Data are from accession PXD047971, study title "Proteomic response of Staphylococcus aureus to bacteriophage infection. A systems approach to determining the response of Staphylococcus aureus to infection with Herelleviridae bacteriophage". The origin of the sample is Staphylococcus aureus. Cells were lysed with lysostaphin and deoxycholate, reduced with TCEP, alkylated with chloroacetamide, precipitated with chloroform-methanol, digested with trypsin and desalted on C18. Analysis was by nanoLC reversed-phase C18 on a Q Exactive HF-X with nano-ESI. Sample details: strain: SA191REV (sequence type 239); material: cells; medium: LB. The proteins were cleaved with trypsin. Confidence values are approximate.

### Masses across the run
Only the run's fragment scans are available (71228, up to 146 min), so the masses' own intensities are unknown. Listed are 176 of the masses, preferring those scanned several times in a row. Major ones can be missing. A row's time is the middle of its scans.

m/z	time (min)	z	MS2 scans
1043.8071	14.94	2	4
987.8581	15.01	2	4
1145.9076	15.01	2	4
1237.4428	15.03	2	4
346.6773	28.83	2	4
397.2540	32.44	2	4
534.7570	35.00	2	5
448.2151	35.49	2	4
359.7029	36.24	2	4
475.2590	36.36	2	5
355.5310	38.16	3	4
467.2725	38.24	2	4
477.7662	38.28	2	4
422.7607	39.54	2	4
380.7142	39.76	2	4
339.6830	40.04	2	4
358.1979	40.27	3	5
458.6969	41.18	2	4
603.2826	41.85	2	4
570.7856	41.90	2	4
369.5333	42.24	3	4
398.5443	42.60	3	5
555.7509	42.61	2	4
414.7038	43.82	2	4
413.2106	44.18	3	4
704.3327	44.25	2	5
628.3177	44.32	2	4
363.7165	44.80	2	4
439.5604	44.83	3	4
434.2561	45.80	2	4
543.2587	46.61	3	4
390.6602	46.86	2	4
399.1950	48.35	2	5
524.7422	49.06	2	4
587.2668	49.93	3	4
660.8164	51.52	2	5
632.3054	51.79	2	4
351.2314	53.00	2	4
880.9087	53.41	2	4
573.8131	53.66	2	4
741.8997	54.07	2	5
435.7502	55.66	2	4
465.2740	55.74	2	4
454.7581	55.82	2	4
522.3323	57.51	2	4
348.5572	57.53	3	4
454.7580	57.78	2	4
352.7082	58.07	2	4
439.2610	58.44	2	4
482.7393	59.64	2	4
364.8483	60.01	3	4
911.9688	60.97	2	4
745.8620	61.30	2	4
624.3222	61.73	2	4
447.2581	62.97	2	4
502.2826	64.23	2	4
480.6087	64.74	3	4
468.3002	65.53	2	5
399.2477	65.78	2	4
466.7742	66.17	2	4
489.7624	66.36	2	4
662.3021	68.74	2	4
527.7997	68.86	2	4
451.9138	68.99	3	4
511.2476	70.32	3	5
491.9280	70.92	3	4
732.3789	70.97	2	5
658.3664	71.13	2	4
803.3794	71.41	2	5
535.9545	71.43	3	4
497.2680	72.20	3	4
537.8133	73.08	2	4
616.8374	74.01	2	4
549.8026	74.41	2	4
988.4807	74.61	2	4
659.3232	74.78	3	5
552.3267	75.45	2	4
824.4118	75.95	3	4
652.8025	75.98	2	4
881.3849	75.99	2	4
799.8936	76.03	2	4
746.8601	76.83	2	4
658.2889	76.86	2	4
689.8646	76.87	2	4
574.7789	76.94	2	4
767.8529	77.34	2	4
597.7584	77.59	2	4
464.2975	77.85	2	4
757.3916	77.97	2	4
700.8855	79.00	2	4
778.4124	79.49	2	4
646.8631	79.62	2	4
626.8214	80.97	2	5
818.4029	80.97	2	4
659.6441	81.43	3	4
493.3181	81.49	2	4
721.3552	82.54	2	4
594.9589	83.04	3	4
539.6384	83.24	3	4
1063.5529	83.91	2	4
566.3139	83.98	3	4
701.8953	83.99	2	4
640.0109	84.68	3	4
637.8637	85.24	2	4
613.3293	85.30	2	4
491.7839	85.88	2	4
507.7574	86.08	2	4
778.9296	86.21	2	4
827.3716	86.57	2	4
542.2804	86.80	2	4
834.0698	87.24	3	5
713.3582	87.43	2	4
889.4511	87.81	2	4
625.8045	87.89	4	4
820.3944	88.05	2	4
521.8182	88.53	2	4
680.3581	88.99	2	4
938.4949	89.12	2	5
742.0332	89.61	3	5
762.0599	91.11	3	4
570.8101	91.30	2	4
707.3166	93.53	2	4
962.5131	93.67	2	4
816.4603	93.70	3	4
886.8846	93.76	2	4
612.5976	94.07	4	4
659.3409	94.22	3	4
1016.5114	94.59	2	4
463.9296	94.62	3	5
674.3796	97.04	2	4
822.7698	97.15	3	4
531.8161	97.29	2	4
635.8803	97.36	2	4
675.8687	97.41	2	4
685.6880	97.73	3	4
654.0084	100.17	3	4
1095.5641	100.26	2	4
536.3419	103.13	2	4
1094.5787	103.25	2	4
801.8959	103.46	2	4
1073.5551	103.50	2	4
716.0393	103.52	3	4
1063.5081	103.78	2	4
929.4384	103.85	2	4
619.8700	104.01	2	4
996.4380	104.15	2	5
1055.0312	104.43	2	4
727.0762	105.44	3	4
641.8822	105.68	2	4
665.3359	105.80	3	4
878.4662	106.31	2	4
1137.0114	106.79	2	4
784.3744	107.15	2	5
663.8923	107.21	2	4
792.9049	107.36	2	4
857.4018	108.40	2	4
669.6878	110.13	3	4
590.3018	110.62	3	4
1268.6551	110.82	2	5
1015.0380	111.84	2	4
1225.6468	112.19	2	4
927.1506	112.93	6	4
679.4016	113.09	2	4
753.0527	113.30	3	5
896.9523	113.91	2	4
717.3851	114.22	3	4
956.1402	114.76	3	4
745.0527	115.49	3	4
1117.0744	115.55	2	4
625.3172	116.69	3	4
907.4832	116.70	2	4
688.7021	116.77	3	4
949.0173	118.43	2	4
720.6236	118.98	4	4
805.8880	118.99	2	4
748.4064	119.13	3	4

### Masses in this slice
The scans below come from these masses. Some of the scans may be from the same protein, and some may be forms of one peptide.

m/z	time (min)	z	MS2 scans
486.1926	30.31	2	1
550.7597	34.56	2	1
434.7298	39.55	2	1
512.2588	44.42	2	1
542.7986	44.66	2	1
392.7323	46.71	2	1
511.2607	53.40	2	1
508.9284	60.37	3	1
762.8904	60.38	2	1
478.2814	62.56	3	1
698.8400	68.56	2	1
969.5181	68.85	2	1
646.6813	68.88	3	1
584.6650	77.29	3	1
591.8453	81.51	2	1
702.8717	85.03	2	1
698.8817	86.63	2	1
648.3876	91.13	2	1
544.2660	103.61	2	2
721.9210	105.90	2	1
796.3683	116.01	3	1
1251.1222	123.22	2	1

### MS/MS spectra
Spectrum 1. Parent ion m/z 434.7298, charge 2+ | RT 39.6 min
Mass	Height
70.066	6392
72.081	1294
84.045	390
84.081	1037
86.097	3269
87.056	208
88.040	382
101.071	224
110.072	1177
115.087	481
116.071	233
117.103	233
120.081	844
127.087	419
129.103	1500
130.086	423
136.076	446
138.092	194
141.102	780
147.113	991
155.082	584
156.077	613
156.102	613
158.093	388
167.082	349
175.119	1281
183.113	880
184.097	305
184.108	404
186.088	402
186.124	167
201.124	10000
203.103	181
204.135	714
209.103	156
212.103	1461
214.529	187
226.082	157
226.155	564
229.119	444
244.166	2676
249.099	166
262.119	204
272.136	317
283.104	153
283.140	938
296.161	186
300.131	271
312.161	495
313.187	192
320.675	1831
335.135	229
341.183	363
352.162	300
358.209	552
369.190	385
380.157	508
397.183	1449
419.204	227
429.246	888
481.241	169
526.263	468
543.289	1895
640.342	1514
First choice: DLPNANPK
Match confidence: 99%
Alternatives: none found
Identified fragments: y1 = 147.113, y2 = 244.166, y3 = 358.209, y4 = 429.246, y5 = 543.289, y6 = 640.342, y6++ = 320.675, b2 = 229.119, y1-H2O = 129.103, y1-NH3 = 130.086, y2-H2O = 226.155, y3-NH3 = 341.183, y5-NH3 = 526.263, y6-NH3++ = 312.161, a1 = 88.040, a2 = 201.124, NA-CO internal = 158.093, PN-CO internal = 184.108, NA internal = 186.088, PN internal = 212.103, PNA internal = 283.140, NAN internal = 300.131, PNAN internal = 397.183, P immonium = 70.066, K-NH3 immonium = 84.081, L/I immonium = 86.097, N immonium = 87.056

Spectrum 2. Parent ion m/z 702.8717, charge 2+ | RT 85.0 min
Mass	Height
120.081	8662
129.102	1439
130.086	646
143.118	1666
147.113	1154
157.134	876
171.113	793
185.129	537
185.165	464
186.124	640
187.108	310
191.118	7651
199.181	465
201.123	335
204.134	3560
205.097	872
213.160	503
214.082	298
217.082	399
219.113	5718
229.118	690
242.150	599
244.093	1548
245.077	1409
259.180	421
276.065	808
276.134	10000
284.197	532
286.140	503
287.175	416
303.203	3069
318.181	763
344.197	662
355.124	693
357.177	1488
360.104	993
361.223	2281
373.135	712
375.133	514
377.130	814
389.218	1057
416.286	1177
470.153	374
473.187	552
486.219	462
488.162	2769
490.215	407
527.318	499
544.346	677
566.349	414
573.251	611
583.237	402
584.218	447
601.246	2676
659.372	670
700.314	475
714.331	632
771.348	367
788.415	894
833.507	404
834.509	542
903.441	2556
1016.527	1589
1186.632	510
First choice: AFGLIDEDQIVGK
Match confidence: 99%
Alternatives: none found
Identified fragments: y1 = 147.113, y2 = 204.134, y3 = 303.203, y4 = 416.286, y5 = 544.346, y6 = 659.372, y7 = 788.415, y8 = 903.441, y9 = 1016.527, y11 = 1186.632, b2 = 219.113, b3 = 276.134, b4 = 389.218, y1-H2O = 129.102, y1-NH3 = 130.086, y2-H2O = 186.124, y2-NH3 = 187.108, y5-NH3 = 527.318, a2 = 191.118, a4 = 361.223, GL-CO internal = 143.118, GL internal = 171.113, IV-CO internal = 185.165, ID-CO internal = 201.123, FG internal = 205.097, IV internal = 213.160, DE-CO internal = 217.082, ID internal = 229.118, QI internal = 242.150, DQ internal = 244.093, DE internal = 245.077, GLI internal = 284.197, FGL internal = 318.181, EDQ-H2O internal = 355.124, DQI internal = 357.177, DED internal = 360.104, EDQ internal = 373.135, IDED internal = 473.187, EDQI internal = 486.219, DEDQ internal = 488.162, F immonium = 120.081

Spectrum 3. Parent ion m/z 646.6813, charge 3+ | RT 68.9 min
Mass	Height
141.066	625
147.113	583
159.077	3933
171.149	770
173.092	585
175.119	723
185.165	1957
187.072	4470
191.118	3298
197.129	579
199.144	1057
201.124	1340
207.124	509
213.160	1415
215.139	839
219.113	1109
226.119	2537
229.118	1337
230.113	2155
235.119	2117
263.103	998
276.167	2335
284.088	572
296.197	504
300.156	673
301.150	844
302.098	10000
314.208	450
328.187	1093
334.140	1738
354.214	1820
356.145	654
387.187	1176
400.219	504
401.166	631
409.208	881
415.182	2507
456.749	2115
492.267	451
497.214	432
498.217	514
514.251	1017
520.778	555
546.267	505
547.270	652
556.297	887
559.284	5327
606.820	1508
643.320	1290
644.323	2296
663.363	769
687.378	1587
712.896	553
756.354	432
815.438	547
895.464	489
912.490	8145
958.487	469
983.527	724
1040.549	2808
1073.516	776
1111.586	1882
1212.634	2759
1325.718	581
First choice: DADLVVITAGAPQKPGETR
Match confidence: 99%
Alternatives: none found
Identified fragments: y1 = 175.119, y2 = 276.167, y5 = 559.284, y6 = 687.378, y7 = 815.438, y8 = 912.490, y8++ = 456.749, y9 = 983.527, y9++ = 492.267, y10 = 1040.549, y10++ = 520.778, y11 = 1111.586, y11++ = 556.297, y12 = 1212.634, y12++ = 606.820, y13 = 1325.718, y13++ = 663.363, y14++ = 712.896, b2 = 187.072, b3 = 302.098, b4 = 415.182, b5 = 514.251, y8-NH3 = 895.464, b3-H2O = 284.088, a2 = 159.077, a4 = 387.187, VV-CO internal = 171.149, TA internal = 173.092, LV-CO internal = 185.165, IT-H2O internal = 197.129, VV internal = 199.144, DL-CO internal = 201.124, LV internal = 213.160, IT internal = 215.139, PQ internal = 226.119, DL internal = 229.118, TAG internal = 230.113, VIT-H2O internal = 296.197, ADL internal = 300.156, TAGA internal = 301.150, VIT internal = 314.208, DLV internal = 328.187, PQK internal = 354.214

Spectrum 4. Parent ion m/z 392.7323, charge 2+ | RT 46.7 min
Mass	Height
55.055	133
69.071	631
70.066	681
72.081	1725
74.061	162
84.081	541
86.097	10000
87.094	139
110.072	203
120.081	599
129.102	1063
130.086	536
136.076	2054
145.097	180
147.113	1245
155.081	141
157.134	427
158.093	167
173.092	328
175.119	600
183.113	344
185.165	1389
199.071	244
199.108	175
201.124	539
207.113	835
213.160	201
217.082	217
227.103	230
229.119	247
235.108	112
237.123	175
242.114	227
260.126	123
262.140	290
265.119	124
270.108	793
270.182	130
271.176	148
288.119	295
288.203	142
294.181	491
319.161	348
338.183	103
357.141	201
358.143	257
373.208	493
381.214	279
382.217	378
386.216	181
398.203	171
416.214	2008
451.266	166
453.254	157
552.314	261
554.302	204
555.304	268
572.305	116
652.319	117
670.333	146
First choice: VIGVPGDK
Match confidence: 99%
Alternatives: none found
Identified fragments: y1 = 147.113, y2 = 262.140, y3 = 319.161, y4 = 416.214, y6 = 572.305, b2 = 213.160, b3 = 270.182, y1-H2O = 129.102, y1-NH3 = 130.086, y4-H2O = 398.203, a2 = 185.165, PG internal = 155.081, PGD internal = 270.108, P immonium = 70.066, V immonium = 72.081, K-NH3 immonium = 84.081, L/I immonium = 86.097

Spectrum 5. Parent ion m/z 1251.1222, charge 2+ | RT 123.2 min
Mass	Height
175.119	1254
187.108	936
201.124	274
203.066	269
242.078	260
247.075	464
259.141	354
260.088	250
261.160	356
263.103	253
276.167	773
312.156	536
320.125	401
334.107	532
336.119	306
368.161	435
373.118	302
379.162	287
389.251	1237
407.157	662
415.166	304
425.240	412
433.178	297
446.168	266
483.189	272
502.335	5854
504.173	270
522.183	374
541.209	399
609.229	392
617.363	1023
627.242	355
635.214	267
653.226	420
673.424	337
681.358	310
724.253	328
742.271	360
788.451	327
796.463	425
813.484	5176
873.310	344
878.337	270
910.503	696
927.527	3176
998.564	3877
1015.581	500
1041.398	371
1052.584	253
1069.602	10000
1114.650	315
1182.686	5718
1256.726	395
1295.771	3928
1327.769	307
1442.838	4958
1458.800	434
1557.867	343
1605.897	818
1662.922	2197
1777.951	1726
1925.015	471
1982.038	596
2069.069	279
First choice: SVMDSGFDGYFLIAANPVDILTR
Match confidence: 99%
Alternatives: none found
Identified fragments: y1 = 175.119, y2 = 276.167, y3 = 389.251, y4 = 502.335, y5 = 617.363, y7 = 813.484, y8 = 927.527, y9 = 998.564, y10 = 1069.602, y11 = 1182.686, y12 = 1295.771, y13 = 1442.838, y14 = 1605.897, y15 = 1662.922, y16 = 1777.951, y17 = 1925.015, y18 = 1982.038, y19 = 2069.069, b2 = 187.108, b4 = 433.178, y2-NH3 = 259.141, y7-NH3 = 796.463, y8-NH3 = 910.503, y10-NH3 = 1052.584, b4-H2O = 415.166, b9-H2O = 878.337, b10-H2O = 1041.398, DS internal = 203.066, DSG-H2O internal = 242.078, MD internal = 247.075, DSG internal = 260.088, FL internal = 261.160, FD internal = 263.103, PVD internal = 312.156, GFD internal = 320.125, MDS internal = 334.107, DGY internal = 336.119, GYF internal = 368.161, DSGF internal = 407.157, PVDI internal = 425.240, FDGY internal = 483.189

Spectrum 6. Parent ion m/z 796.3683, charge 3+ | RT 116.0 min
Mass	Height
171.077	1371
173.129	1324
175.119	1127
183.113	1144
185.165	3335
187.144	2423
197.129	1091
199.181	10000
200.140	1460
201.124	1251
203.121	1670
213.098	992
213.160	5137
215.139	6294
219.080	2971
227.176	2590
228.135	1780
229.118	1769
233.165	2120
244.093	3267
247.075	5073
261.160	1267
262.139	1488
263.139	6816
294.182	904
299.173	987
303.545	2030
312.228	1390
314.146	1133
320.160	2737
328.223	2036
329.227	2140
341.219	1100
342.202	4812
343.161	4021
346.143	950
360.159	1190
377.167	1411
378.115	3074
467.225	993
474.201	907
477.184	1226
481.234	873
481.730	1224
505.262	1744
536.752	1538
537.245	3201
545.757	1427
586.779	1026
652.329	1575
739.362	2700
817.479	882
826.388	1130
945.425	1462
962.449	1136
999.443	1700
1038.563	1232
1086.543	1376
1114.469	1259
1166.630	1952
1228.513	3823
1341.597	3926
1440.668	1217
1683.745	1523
First choice: LIDMMVDQVINDMESFKDDK picked at isotope +1
Match confidence: 98%
Alternatives: none found
Identified fragments: y2 = 262.139, y3 = 377.167, y4 = 505.262, y5 = 652.329, y6 = 739.362, y8 = 999.443, y9 = 1114.469, y10 = 1228.513, y11 = 1341.597, y12 = 1440.668, y14 = 1683.745, b2 = 227.176, b3 = 342.202, a2 = 199.181, QVI internal = 341.219, VDQ internal = 343.161, MVD internal = 346.143, IDM internal = 360.159, DMM internal = 378.115, MVDQ internal = 474.201, DMMV internal = 477.184

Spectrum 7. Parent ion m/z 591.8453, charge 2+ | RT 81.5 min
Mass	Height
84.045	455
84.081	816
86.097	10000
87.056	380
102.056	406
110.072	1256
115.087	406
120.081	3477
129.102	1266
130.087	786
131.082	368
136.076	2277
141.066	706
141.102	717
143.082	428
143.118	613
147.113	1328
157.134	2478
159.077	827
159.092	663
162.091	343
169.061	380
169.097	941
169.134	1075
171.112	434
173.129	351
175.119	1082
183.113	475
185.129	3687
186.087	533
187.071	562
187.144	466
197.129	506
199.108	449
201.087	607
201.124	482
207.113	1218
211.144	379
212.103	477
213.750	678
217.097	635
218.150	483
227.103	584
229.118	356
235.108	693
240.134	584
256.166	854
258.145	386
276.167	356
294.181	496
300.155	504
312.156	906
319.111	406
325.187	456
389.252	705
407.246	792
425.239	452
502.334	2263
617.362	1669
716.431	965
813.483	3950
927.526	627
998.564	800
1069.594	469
Relative to scan 5, the neutral mass is about 1318.55 Da lighter. Recurring here: that scan's y2, y3, y4, y5, y7, y8, y9 and y10.
First choice: IAANPVDILTR
Match confidence: 99%
Alternatives: none found
Identified fragments: y1 = 175.119, y2 = 276.167, y3 = 389.252, y4 = 502.334, y5 = 617.362, y6 = 716.431, y7 = 813.483, y7++ = 407.246, y8 = 927.526, y9 = 998.564, y10 = 1069.594, b2 = 185.129, b3 = 256.166, a2 = 157.134, AA-CO internal = 115.087, AA internal = 143.082, PV-CO internal = 169.134, AN internal = 186.087, PV internal = 197.129, DI-CO internal = 201.124, NP internal = 212.103, DI internal = 229.118, PVD internal = 312.156, PVDI internal = 425.239, L/I immonium = 86.097, N immonium = 87.056

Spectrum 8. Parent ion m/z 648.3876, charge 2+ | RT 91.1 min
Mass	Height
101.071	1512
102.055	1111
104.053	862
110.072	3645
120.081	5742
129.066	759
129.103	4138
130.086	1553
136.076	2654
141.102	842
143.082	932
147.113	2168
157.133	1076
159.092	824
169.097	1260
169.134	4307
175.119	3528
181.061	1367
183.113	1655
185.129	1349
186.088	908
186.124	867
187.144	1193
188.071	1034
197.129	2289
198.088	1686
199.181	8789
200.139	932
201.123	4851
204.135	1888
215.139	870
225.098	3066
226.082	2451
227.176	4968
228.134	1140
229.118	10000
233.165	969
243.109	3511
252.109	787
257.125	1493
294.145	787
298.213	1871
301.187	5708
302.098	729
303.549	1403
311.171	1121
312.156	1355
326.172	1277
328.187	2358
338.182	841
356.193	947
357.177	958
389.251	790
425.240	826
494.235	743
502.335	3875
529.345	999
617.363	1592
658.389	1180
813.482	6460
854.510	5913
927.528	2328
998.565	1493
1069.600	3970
Compared with scan 7, the neutral mass is about 113.08 Da heavier. Recurring here: scan 7's y1, y3, y4, y5, y7, y8, y9 and y10. Moved by the same mass: that scan's b2 to 298.213 (b3 here).
First choice: LIAANPVDILTR
Match confidence: 99%
Alternatives: none found
Identified fragments: y1 = 175.119, y3 = 389.251, y4 = 502.335, y5 = 617.363, y7 = 813.482, y8 = 927.528, y9 = 998.565, y10 = 1069.600, b2 = 227.176, b3 = 298.213, a2 = 199.181, AAN internal = 257.125, NPV internal = 311.171, PVD internal = 312.156, VDI internal = 328.187, PVDI internal = 425.240

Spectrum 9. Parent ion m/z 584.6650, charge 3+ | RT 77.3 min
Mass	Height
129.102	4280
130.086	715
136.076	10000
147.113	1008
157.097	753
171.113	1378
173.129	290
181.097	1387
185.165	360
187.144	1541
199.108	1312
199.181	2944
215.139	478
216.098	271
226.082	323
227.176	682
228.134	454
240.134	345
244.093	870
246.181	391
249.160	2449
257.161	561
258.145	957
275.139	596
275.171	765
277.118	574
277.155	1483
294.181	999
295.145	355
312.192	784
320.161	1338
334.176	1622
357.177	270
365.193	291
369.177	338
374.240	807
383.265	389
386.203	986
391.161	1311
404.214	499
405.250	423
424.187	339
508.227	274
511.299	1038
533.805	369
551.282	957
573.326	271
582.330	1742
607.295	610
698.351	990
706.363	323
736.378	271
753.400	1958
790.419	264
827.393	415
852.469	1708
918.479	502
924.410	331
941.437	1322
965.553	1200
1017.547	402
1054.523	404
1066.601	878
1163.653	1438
First choice: GVYLGVPTLVNQHGAVK
Match confidence: 99%
Alternatives: none found
Identified fragments: y1 = 147.113, y2 = 246.181, y4 = 374.240, y5 = 511.299, y7 = 753.400, y8 = 852.469, y9 = 965.553, y10 = 1066.601, y10++ = 533.805, y11 = 1163.653, y11++ = 582.330, b2 = 157.097, b3 = 320.161, y1-NH3 = 130.086, y7-NH3 = 736.378, y11-H2O++ = 573.326, a2 = 129.102, LG internal = 171.113, PT-H2O internal = 181.097, TL-CO internal = 187.144, PT internal = 199.108, TL internal = 215.139, GAV internal = 228.134, YL-CO internal = 249.160, YL internal = 277.155, PTL-H2O internal = 294.181, PTL internal = 312.192, YLG internal = 334.176, HGAV internal = 365.193, Y immonium = 136.076

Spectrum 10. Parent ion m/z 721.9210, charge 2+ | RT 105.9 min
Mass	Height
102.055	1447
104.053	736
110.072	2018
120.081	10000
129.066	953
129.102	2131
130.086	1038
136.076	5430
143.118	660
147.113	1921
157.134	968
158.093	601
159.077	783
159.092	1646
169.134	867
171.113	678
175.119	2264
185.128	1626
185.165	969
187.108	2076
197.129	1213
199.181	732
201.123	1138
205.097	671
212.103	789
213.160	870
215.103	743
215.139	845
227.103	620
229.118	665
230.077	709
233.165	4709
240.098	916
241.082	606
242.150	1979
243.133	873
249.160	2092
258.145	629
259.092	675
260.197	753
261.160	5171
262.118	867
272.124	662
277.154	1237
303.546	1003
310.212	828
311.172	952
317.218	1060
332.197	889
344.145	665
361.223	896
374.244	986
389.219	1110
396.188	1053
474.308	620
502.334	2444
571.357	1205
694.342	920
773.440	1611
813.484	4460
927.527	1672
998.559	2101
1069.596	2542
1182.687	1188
Relative to scan 8, the neutral mass is about 147.07 Da heavier. The peaks in common include that scan's y1, y4, y7, y8, y9 and y10. Moved by the same mass: scan 8's b2 to 374.244 (b3 here).
First choice: FLIAANPVDILTR
Match confidence: 99%
Alternatives: none found
Identified fragments: y1 = 175.119, y4 = 502.334, y7 = 813.484, y8 = 927.527, y9 = 998.559, y10 = 1069.596, y11 = 1182.687, b2 = 261.160, b3 = 374.244, y1-NH3 = 158.093, a2 = 233.165, NPV internal = 311.172, F immonium = 120.081

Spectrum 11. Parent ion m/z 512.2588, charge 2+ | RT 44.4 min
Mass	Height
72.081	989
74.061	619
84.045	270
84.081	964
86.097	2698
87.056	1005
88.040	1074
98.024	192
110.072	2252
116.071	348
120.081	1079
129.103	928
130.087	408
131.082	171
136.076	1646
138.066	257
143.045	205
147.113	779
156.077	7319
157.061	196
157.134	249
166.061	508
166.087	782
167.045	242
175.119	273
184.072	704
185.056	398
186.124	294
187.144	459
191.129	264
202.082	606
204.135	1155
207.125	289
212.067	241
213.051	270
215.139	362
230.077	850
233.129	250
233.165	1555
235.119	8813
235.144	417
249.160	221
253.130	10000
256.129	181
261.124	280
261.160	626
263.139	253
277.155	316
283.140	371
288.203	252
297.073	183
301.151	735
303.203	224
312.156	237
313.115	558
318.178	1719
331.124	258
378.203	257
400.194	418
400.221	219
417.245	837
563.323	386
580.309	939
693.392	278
First choice: NDTLYVNGK
Match confidence: 99%
Alternatives: none found
Identified fragments: y1 = 147.113, y2 = 204.135, y3 = 318.178, y4 = 417.245, y5 = 580.309, y6 = 693.392, b2 = 230.077, b3 = 331.124, y1-H2O = 129.103, y1-NH3 = 130.087, y2-H2O = 186.124, y3-NH3 = 301.151, y4-NH3 = 400.221, b2-H2O = 212.067, b2-NH3 = 213.051, b3-H2O = 313.115, a1 = 87.056, a2 = 202.082, TLY internal = 378.203, V immonium = 72.081, T immonium = 74.061, K-NH3 immonium = 84.081, L/I immonium = 86.097, D immonium = 88.040, Y immonium = 136.076

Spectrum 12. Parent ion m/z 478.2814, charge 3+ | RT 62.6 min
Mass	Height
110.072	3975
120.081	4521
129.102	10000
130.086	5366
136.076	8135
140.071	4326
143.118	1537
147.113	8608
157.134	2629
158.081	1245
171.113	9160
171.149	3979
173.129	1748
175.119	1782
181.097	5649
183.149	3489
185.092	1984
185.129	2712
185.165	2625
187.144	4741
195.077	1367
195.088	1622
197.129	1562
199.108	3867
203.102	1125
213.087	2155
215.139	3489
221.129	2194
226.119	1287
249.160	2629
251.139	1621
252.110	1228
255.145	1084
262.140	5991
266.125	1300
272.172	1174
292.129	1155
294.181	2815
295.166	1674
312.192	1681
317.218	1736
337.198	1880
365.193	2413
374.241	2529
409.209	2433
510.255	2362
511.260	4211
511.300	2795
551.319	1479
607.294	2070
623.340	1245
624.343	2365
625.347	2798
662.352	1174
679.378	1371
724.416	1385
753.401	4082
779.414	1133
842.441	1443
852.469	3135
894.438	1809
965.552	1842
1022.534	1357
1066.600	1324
Against scan 9, the neutral mass is about 319.15 Da lighter. The peaks in common include that scan's y1, y4, y5, y7, y8, y9 and y10.
First choice: LGVPTLVNQHGAVK
Match confidence: 99%
Alternatives: none found
Identified fragments: y1 = 147.113, y3 = 317.218, y4 = 374.241, y5 = 511.300, y7 = 753.401, y8 = 852.469, y9 = 965.552, y10 = 1066.600, b2 = 171.113, y1-H2O = 129.102, y1-NH3 = 130.086, a2 = 143.118, HGA internal = 266.125, PTL-H2O internal = 294.181, PTL internal = 312.192, HGAV internal = 365.193, H immonium = 110.072

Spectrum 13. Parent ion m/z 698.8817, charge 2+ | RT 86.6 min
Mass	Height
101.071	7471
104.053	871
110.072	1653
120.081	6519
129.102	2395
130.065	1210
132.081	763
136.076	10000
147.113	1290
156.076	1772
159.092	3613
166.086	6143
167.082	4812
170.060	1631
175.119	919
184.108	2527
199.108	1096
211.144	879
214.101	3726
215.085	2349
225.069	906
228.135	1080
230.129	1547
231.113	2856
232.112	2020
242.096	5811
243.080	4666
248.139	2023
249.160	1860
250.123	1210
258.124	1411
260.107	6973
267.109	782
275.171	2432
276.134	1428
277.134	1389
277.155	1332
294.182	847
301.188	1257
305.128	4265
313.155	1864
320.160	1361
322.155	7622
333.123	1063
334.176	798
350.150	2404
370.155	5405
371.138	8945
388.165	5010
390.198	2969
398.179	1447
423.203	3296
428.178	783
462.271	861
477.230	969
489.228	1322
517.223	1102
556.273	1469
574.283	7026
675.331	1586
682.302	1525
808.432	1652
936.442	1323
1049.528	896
First choice: GVYLGVPTLVNQH
Match confidence: 35%
Alternatives: none found
Identified fragments: y1 = 156.076, y3 = 398.179, y7 = 808.432, b3 = 320.160, y2-NH3 = 267.109, a2 = 129.102, Q immonium = 101.071, H immonium = 110.072, Y immonium = 136.076

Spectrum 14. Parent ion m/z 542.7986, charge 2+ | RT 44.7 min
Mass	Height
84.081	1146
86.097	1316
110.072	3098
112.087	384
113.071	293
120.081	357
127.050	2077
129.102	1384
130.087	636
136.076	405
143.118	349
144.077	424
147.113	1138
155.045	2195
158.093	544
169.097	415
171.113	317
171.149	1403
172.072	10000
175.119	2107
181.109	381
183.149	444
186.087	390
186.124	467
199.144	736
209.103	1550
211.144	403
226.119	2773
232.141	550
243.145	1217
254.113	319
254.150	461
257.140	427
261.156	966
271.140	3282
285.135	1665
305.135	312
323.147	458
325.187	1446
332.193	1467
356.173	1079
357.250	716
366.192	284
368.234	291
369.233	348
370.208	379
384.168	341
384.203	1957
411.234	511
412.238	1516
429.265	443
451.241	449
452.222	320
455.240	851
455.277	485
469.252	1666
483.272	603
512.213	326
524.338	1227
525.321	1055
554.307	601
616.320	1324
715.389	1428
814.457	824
First choice: GNVVVFHANK
Match confidence: 99%
Alternatives: none found
Identified fragments: y1 = 147.113, y2 = 261.156, y3 = 332.193, y4 = 469.252, y5 = 616.320, y6 = 715.389, y7 = 814.457, b2 = 172.072, b3 = 271.140, b4 = 370.208, y1-H2O = 129.102, y1-NH3 = 130.087, y4-H2O = 451.241, y4-NH3 = 452.222, b2-NH3 = 155.045, b3-NH3 = 254.113, a2 = 144.077, a3 = 243.145, AN-CO internal = 158.093, VV-CO internal = 171.149, HA-CO internal = 181.109, AN internal = 186.087, VV internal = 199.144, HA internal = 209.103, FH-CO internal = 257.140, FH internal = 285.135, HAN internal = 323.147, FHA internal = 356.173, VFH internal = 384.203, VFHA internal = 455.240, VVFH internal = 483.272, K-NH3 immonium = 84.081, H immonium = 110.072, F immonium = 120.081

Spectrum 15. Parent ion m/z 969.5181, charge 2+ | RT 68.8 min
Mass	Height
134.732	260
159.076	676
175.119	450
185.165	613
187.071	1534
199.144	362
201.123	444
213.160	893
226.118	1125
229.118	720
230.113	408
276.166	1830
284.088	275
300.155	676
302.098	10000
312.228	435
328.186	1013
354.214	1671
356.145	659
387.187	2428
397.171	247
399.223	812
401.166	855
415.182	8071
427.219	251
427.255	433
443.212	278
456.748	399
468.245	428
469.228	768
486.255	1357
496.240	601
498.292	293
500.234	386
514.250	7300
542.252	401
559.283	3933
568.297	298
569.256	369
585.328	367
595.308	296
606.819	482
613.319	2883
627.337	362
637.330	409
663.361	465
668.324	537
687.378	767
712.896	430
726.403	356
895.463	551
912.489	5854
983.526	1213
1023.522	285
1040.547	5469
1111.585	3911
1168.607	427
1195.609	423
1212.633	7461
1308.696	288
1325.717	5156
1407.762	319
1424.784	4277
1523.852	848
Same neutral mass as scan 3, in a different charge state and at about the same time. Recurring here: scan 3's y9, y10, y11, y12, y12++, y13, y13++ and y14++.
First choice: DADLVVITAGAPQKPGETR
Match confidence: 99%
Alternatives: none found
Identified fragments: y1 = 175.119, y2 = 276.166, y5 = 559.283, y6 = 687.378, y8 = 912.489, y9 = 983.526, y10 = 1040.547, y11 = 1111.585, y12 = 1212.633, y12++ = 606.819, y13 = 1325.717, y13++ = 663.361, y14 = 1424.784, y14++ = 712.896, y15 = 1523.852, b2 = 187.071, b3 = 302.098, b4 = 415.182, b5 = 514.250, b6 = 613.319, b7 = 726.403, y5-NH3 = 542.252, y8-NH3 = 895.463, y10-NH3 = 1023.522, y12-NH3 = 1195.609, y13-NH3 = 1308.696, y14-NH3 = 1407.762, b3-H2O = 284.088, b4-H2O = 397.171, b5-H2O = 496.240, b6-H2O = 595.308, a2 = 159.076, a4 = 387.187, a5 = 486.255, LV-CO internal = 185.165, VV internal = 199.144, DL-CO internal = 201.123, LV internal = 213.160, PQ internal = 226.118, DL internal = 229.118, TAG internal = 230.113, ADL internal = 300.155, LVV internal = 312.228, DLV internal = 328.186, PQK internal = 354.214, ADLV internal = 399.223, DLVV internal = 427.255, PQKPGE internal = 637.330

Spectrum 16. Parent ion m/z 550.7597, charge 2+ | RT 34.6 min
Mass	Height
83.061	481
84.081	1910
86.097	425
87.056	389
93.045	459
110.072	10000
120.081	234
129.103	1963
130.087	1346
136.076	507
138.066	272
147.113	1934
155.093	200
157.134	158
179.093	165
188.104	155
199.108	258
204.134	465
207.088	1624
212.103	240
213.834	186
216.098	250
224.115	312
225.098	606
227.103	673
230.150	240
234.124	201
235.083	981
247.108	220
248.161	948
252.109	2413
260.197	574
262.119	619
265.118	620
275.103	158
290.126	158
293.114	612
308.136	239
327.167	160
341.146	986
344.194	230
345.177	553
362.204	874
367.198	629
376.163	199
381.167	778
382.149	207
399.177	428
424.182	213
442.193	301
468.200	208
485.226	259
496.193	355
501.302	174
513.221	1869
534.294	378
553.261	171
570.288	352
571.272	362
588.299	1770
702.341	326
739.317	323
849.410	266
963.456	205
First choice: HNFNPENTK
Match confidence: 99%
Alternatives: none found
Identified fragments: y1 = 147.113, y2 = 248.161, y3 = 362.204, y5 = 588.299, y6 = 702.341, y7 = 849.410, y8 = 963.456, b2 = 252.109, b3 = 399.177, b4 = 513.221, b6 = 739.317, y1-H2O = 129.103, y1-NH3 = 130.087, y2-H2O = 230.150, y3-H2O = 344.194, y3-NH3 = 345.177, y5-H2O = 570.288, y5-NH3 = 571.272, b2-NH3 = 235.083, b3-H2O = 381.167, b3-NH3 = 382.149, b4-NH3 = 496.193, a2 = 224.115, a4 = 485.226, NT-CO internal = 188.104, PE-CO internal = 199.108, NP internal = 212.103, NT internal = 216.098, PE internal = 227.103, NF-CO internal = 234.124, NF internal = 262.119, NPE internal = 341.146, NFN internal = 376.163, PENT internal = 442.193, K-NH3 immonium = 84.081, N immonium = 87.056, H immonium = 110.072, F immonium = 120.081

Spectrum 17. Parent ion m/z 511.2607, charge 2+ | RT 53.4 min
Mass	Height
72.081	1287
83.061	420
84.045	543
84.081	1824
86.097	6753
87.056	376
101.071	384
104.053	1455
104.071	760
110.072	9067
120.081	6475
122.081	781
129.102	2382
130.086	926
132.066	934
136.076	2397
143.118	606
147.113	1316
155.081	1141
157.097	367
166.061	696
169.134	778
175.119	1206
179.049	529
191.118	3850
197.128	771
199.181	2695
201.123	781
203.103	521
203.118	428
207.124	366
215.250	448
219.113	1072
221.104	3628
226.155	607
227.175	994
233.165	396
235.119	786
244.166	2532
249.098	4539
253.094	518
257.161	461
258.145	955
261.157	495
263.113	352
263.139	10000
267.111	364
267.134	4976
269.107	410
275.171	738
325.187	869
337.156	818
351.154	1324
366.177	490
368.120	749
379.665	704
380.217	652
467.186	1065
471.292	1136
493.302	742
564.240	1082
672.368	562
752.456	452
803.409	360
First choice: AFMSNPVQK
Match confidence: 99%
Alternatives: none found
Identified fragments: y1 = 147.113, y2 = 275.171, y4 = 471.292, y6 = 672.368, y7 = 803.409, b2 = 219.113, y1-H2O = 129.102, y1-NH3 = 130.086, y2-H2O = 257.161, y2-NH3 = 258.145, a2 = 191.118, PVQ internal = 325.187, V immonium = 72.081, Q-NH3 immonium = 84.045, K-NH3 immonium = 84.081, N immonium = 87.056, Q immonium = 101.071, M immonium = 104.053, F immonium = 120.081

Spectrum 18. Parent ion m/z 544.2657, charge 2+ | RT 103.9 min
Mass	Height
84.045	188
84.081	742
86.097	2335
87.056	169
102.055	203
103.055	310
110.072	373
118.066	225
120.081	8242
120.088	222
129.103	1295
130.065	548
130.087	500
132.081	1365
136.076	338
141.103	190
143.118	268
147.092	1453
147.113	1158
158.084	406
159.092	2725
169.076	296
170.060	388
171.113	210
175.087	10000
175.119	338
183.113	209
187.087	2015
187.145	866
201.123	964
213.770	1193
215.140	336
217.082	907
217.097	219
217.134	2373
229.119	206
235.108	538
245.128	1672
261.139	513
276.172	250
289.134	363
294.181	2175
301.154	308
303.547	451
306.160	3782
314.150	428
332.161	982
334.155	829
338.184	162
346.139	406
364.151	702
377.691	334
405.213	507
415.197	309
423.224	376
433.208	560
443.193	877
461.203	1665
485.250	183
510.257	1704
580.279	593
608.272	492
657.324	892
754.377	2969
First choice: FWPFSEFK
Match confidence: 99%
Alternatives: none found
Identified fragments: y1 = 147.113, y2 = 294.181, y3 = 423.224, y4 = 510.257, y5 = 657.324, y6 = 754.377, y6++ = 377.691, b2 = 334.155, y1-H2O = 129.103, y1-NH3 = 130.087, y2-H2O = 276.172, y3-H2O = 405.213, a2 = 306.160, PFS-H2O internal = 314.150, PFS internal = 332.161, FSE-H2O internal = 346.139, FSE internal = 364.151, PFSE internal = 461.203, PFSEF internal = 608.272, E-H2O immonium = 84.045, K-NH3 immonium = 84.081, E immonium = 102.055, F immonium = 120.081, W immonium = 159.092

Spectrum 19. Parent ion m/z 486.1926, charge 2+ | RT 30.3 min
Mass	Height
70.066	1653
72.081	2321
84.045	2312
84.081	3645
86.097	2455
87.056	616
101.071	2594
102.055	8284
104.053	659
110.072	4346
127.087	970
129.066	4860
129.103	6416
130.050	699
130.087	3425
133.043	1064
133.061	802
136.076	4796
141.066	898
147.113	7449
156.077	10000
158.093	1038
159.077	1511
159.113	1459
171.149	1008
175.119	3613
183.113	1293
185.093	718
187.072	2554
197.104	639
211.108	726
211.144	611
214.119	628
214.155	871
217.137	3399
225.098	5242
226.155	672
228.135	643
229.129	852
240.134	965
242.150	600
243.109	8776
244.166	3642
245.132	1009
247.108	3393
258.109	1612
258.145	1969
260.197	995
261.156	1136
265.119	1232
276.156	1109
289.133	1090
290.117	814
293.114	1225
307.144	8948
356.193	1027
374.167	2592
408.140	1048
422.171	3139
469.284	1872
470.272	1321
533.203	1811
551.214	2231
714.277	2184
First choice: AGEYEDC(+57.02)K
Match confidence: 99%
Alternatives: none found
Identified fragments: y1 = 147.113, y2 = 307.144, y3 = 422.171, y4 = 551.214, y5 = 714.277, b2 = 129.066, b3 = 258.109, y1-H2O = 129.103, y1-NH3 = 130.087, y2-H2O = 289.133, y2-NH3 = 290.117, y4-H2O = 533.203, a2 = 101.071, YED internal = 408.140, E-H2O immonium = 84.045, K-NH3 immonium = 84.081, E immonium = 102.055, C(cam) immonium = 133.043, Y immonium = 136.076

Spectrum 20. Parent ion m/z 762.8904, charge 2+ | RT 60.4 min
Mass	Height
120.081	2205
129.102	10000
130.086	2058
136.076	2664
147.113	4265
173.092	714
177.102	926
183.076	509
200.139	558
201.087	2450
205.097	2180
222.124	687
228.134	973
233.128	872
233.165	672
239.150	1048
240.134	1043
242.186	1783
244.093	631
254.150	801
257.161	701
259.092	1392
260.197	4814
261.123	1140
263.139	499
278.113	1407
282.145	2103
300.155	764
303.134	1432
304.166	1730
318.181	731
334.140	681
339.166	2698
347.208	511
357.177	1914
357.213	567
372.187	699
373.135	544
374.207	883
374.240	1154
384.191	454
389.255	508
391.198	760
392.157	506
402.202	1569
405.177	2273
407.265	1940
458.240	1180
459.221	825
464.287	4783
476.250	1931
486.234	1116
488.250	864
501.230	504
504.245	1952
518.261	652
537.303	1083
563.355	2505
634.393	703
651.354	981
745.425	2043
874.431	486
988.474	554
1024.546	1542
First choice: KQDEPYLNYNLK
Match confidence: 99%
Alternatives: none found
Identified fragments: y1 = 147.113, y2 = 260.197, y3 = 374.240, y4 = 537.303, y8 = 1024.546, b2 = 257.161, b3 = 372.187, b4 = 501.230, b7 = 874.431, b8 = 988.474, y1-H2O = 129.102, y1-NH3 = 130.086, y2-H2O = 242.186, y3-NH3 = 357.213, y6-NH3++ = 374.207, b2-H2O = 239.150, b2-NH3 = 240.134, QDE internal = 373.135, YLN internal = 391.198, NYN internal = 392.157, PYLN internal = 488.250, Y immonium = 136.076

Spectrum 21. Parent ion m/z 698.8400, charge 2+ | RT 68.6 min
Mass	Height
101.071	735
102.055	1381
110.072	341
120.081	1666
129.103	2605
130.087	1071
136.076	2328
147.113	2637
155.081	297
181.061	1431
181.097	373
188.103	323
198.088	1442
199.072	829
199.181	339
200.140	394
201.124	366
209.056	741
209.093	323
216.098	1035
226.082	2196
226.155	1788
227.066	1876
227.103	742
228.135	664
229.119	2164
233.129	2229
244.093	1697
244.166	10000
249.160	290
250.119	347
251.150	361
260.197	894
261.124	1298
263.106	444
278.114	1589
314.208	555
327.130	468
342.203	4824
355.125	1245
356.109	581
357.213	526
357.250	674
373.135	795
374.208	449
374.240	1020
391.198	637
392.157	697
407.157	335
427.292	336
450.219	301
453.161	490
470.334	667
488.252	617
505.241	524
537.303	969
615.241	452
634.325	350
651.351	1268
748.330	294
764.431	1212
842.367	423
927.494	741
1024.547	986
Compared with scan 20, this peptide measures about 128.10 Da lighter. Recurring here: scan 20's y1, y2, y3, y4 and y8. Moved by the same mass: that scan's b3 to 244.093 (b2 here), b4 to 373.135 (b3 here).
First choice: QDEPYLNYNLK
Match confidence: 99%
Alternatives: none found
Identified fragments: y1 = 147.113, y2 = 260.197, y3 = 374.240, y4 = 537.303, y5 = 651.351, y6 = 764.431, y7 = 927.494, y8 = 1024.547, b2 = 244.093, b3 = 373.135, y1-H2O = 129.103, y1-NH3 = 130.087, y3-NH3 = 357.213, y5-NH3 = 634.325, y6-NH3++ = 374.208, b2-H2O = 226.082, b2-NH3 = 227.066, b3-H2O = 355.125, b3-NH3 = 356.109, b4-NH3 = 453.161, b5-H2O = 615.241, b7-H2O = 842.367, a1 = 101.071, a2 = 216.098, YLN internal = 391.198, NYN internal = 392.157, PYLN internal = 488.252, LNYN internal = 505.241, E immonium = 102.055, Y immonium = 136.076

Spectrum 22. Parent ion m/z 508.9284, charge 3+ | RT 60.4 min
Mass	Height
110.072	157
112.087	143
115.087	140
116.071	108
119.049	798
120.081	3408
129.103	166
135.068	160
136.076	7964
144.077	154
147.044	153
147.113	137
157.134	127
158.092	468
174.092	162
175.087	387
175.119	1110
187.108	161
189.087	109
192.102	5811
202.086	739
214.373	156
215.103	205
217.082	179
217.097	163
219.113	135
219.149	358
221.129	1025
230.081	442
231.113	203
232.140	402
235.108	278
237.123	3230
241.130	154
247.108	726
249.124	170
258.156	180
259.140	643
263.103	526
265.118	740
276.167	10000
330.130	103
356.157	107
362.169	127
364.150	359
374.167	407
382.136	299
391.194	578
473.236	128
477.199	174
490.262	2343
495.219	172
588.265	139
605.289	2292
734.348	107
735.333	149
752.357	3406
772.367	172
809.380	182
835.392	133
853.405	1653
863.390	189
First choice: KQDEPYLNYNLK
Match confidence: 45%
Alternatives: none found
Identified fragments: y1 = 147.113, y1-H2O = 129.103, b2-H2O++ = 120.081, Y immonium = 136.076
Apparently also in the isolation window: YTFDVDTR/2 at m/z 508.74, with y1 = 175.119, b2 = 265.118, y2 = 276.167, y3 = 391.194, y4 = 490.262, y5 = 605.289, y6 = 752.357, y7 = 853.405

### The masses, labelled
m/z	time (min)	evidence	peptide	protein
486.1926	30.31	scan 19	AGEYEDC(+57.02)K	ldh2
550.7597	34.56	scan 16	HNFNPENTK	spsB
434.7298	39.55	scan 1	DLPNANPK	spsB
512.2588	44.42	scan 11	NDTLYVNGK	spsB
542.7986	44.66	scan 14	GNVVVFHANK	spsB
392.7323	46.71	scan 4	VIGVPGDK	spsB
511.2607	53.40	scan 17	AFMSNPVQK	esaA
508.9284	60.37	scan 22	KQDEPYLNYNLK (only a guess)	spsB, if the peptide is right
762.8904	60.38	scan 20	KQDEPYLNYNLK	spsB
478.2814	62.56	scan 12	LGVPTLVNQHGAVK	ldh2
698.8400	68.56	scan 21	QDEPYLNYNLK	spsB
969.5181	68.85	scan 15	DADLVVITAGAPQKPGETR	ldh2
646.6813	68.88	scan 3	DADLVVITAGAPQKPGETR	ldh2
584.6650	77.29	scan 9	GVYLGVPTLVNQHGAVK	ldh2
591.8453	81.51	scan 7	IAANPVDILTR	ldh2
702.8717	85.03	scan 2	AFGLIDEDQIVGK	spsB
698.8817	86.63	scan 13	GVYLGVPTLVNQH (only a guess)	ldh2, if the peptide is right
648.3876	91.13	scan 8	LIAANPVDILTR	ldh2
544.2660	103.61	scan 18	FWPFSEFK	spsB
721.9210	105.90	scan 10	FLIAANPVDILTR	ldh2
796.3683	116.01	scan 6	LIDMMVDQVINDMESFKDDK picked at isotope +1	esaA
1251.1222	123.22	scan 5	SVMDSGFDGYFLIAANPVDILTR	ldh2

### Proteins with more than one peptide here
- Scans 1, 2, 4, 11, 14, 16, 18, 20 and 21: 9 peptides of Signal peptidase IB (spsB, P0A070). These scans cover residues 62-71, 79-86, 91-111, 126-133, 157-169 and 174-190 of its 191 residues. Scan 22 may belong here too.
- Scans 3, 5, 7, 8, 9, 10, 12, 15 and 19: 8 peptides of L-lactate dehydrogenase 2 (ldh2, P65258). These scans cover residues 65-91, 108-130 and 269-285 of its 319 residues. Scan 13 may belong here too.
- Scans 6 and 17: 2 peptides of Type VII secretion system accessory factor EsaA (esaA, Q99WU3). These scans cover residues 613-632 and 798-806 of its 1009 residues.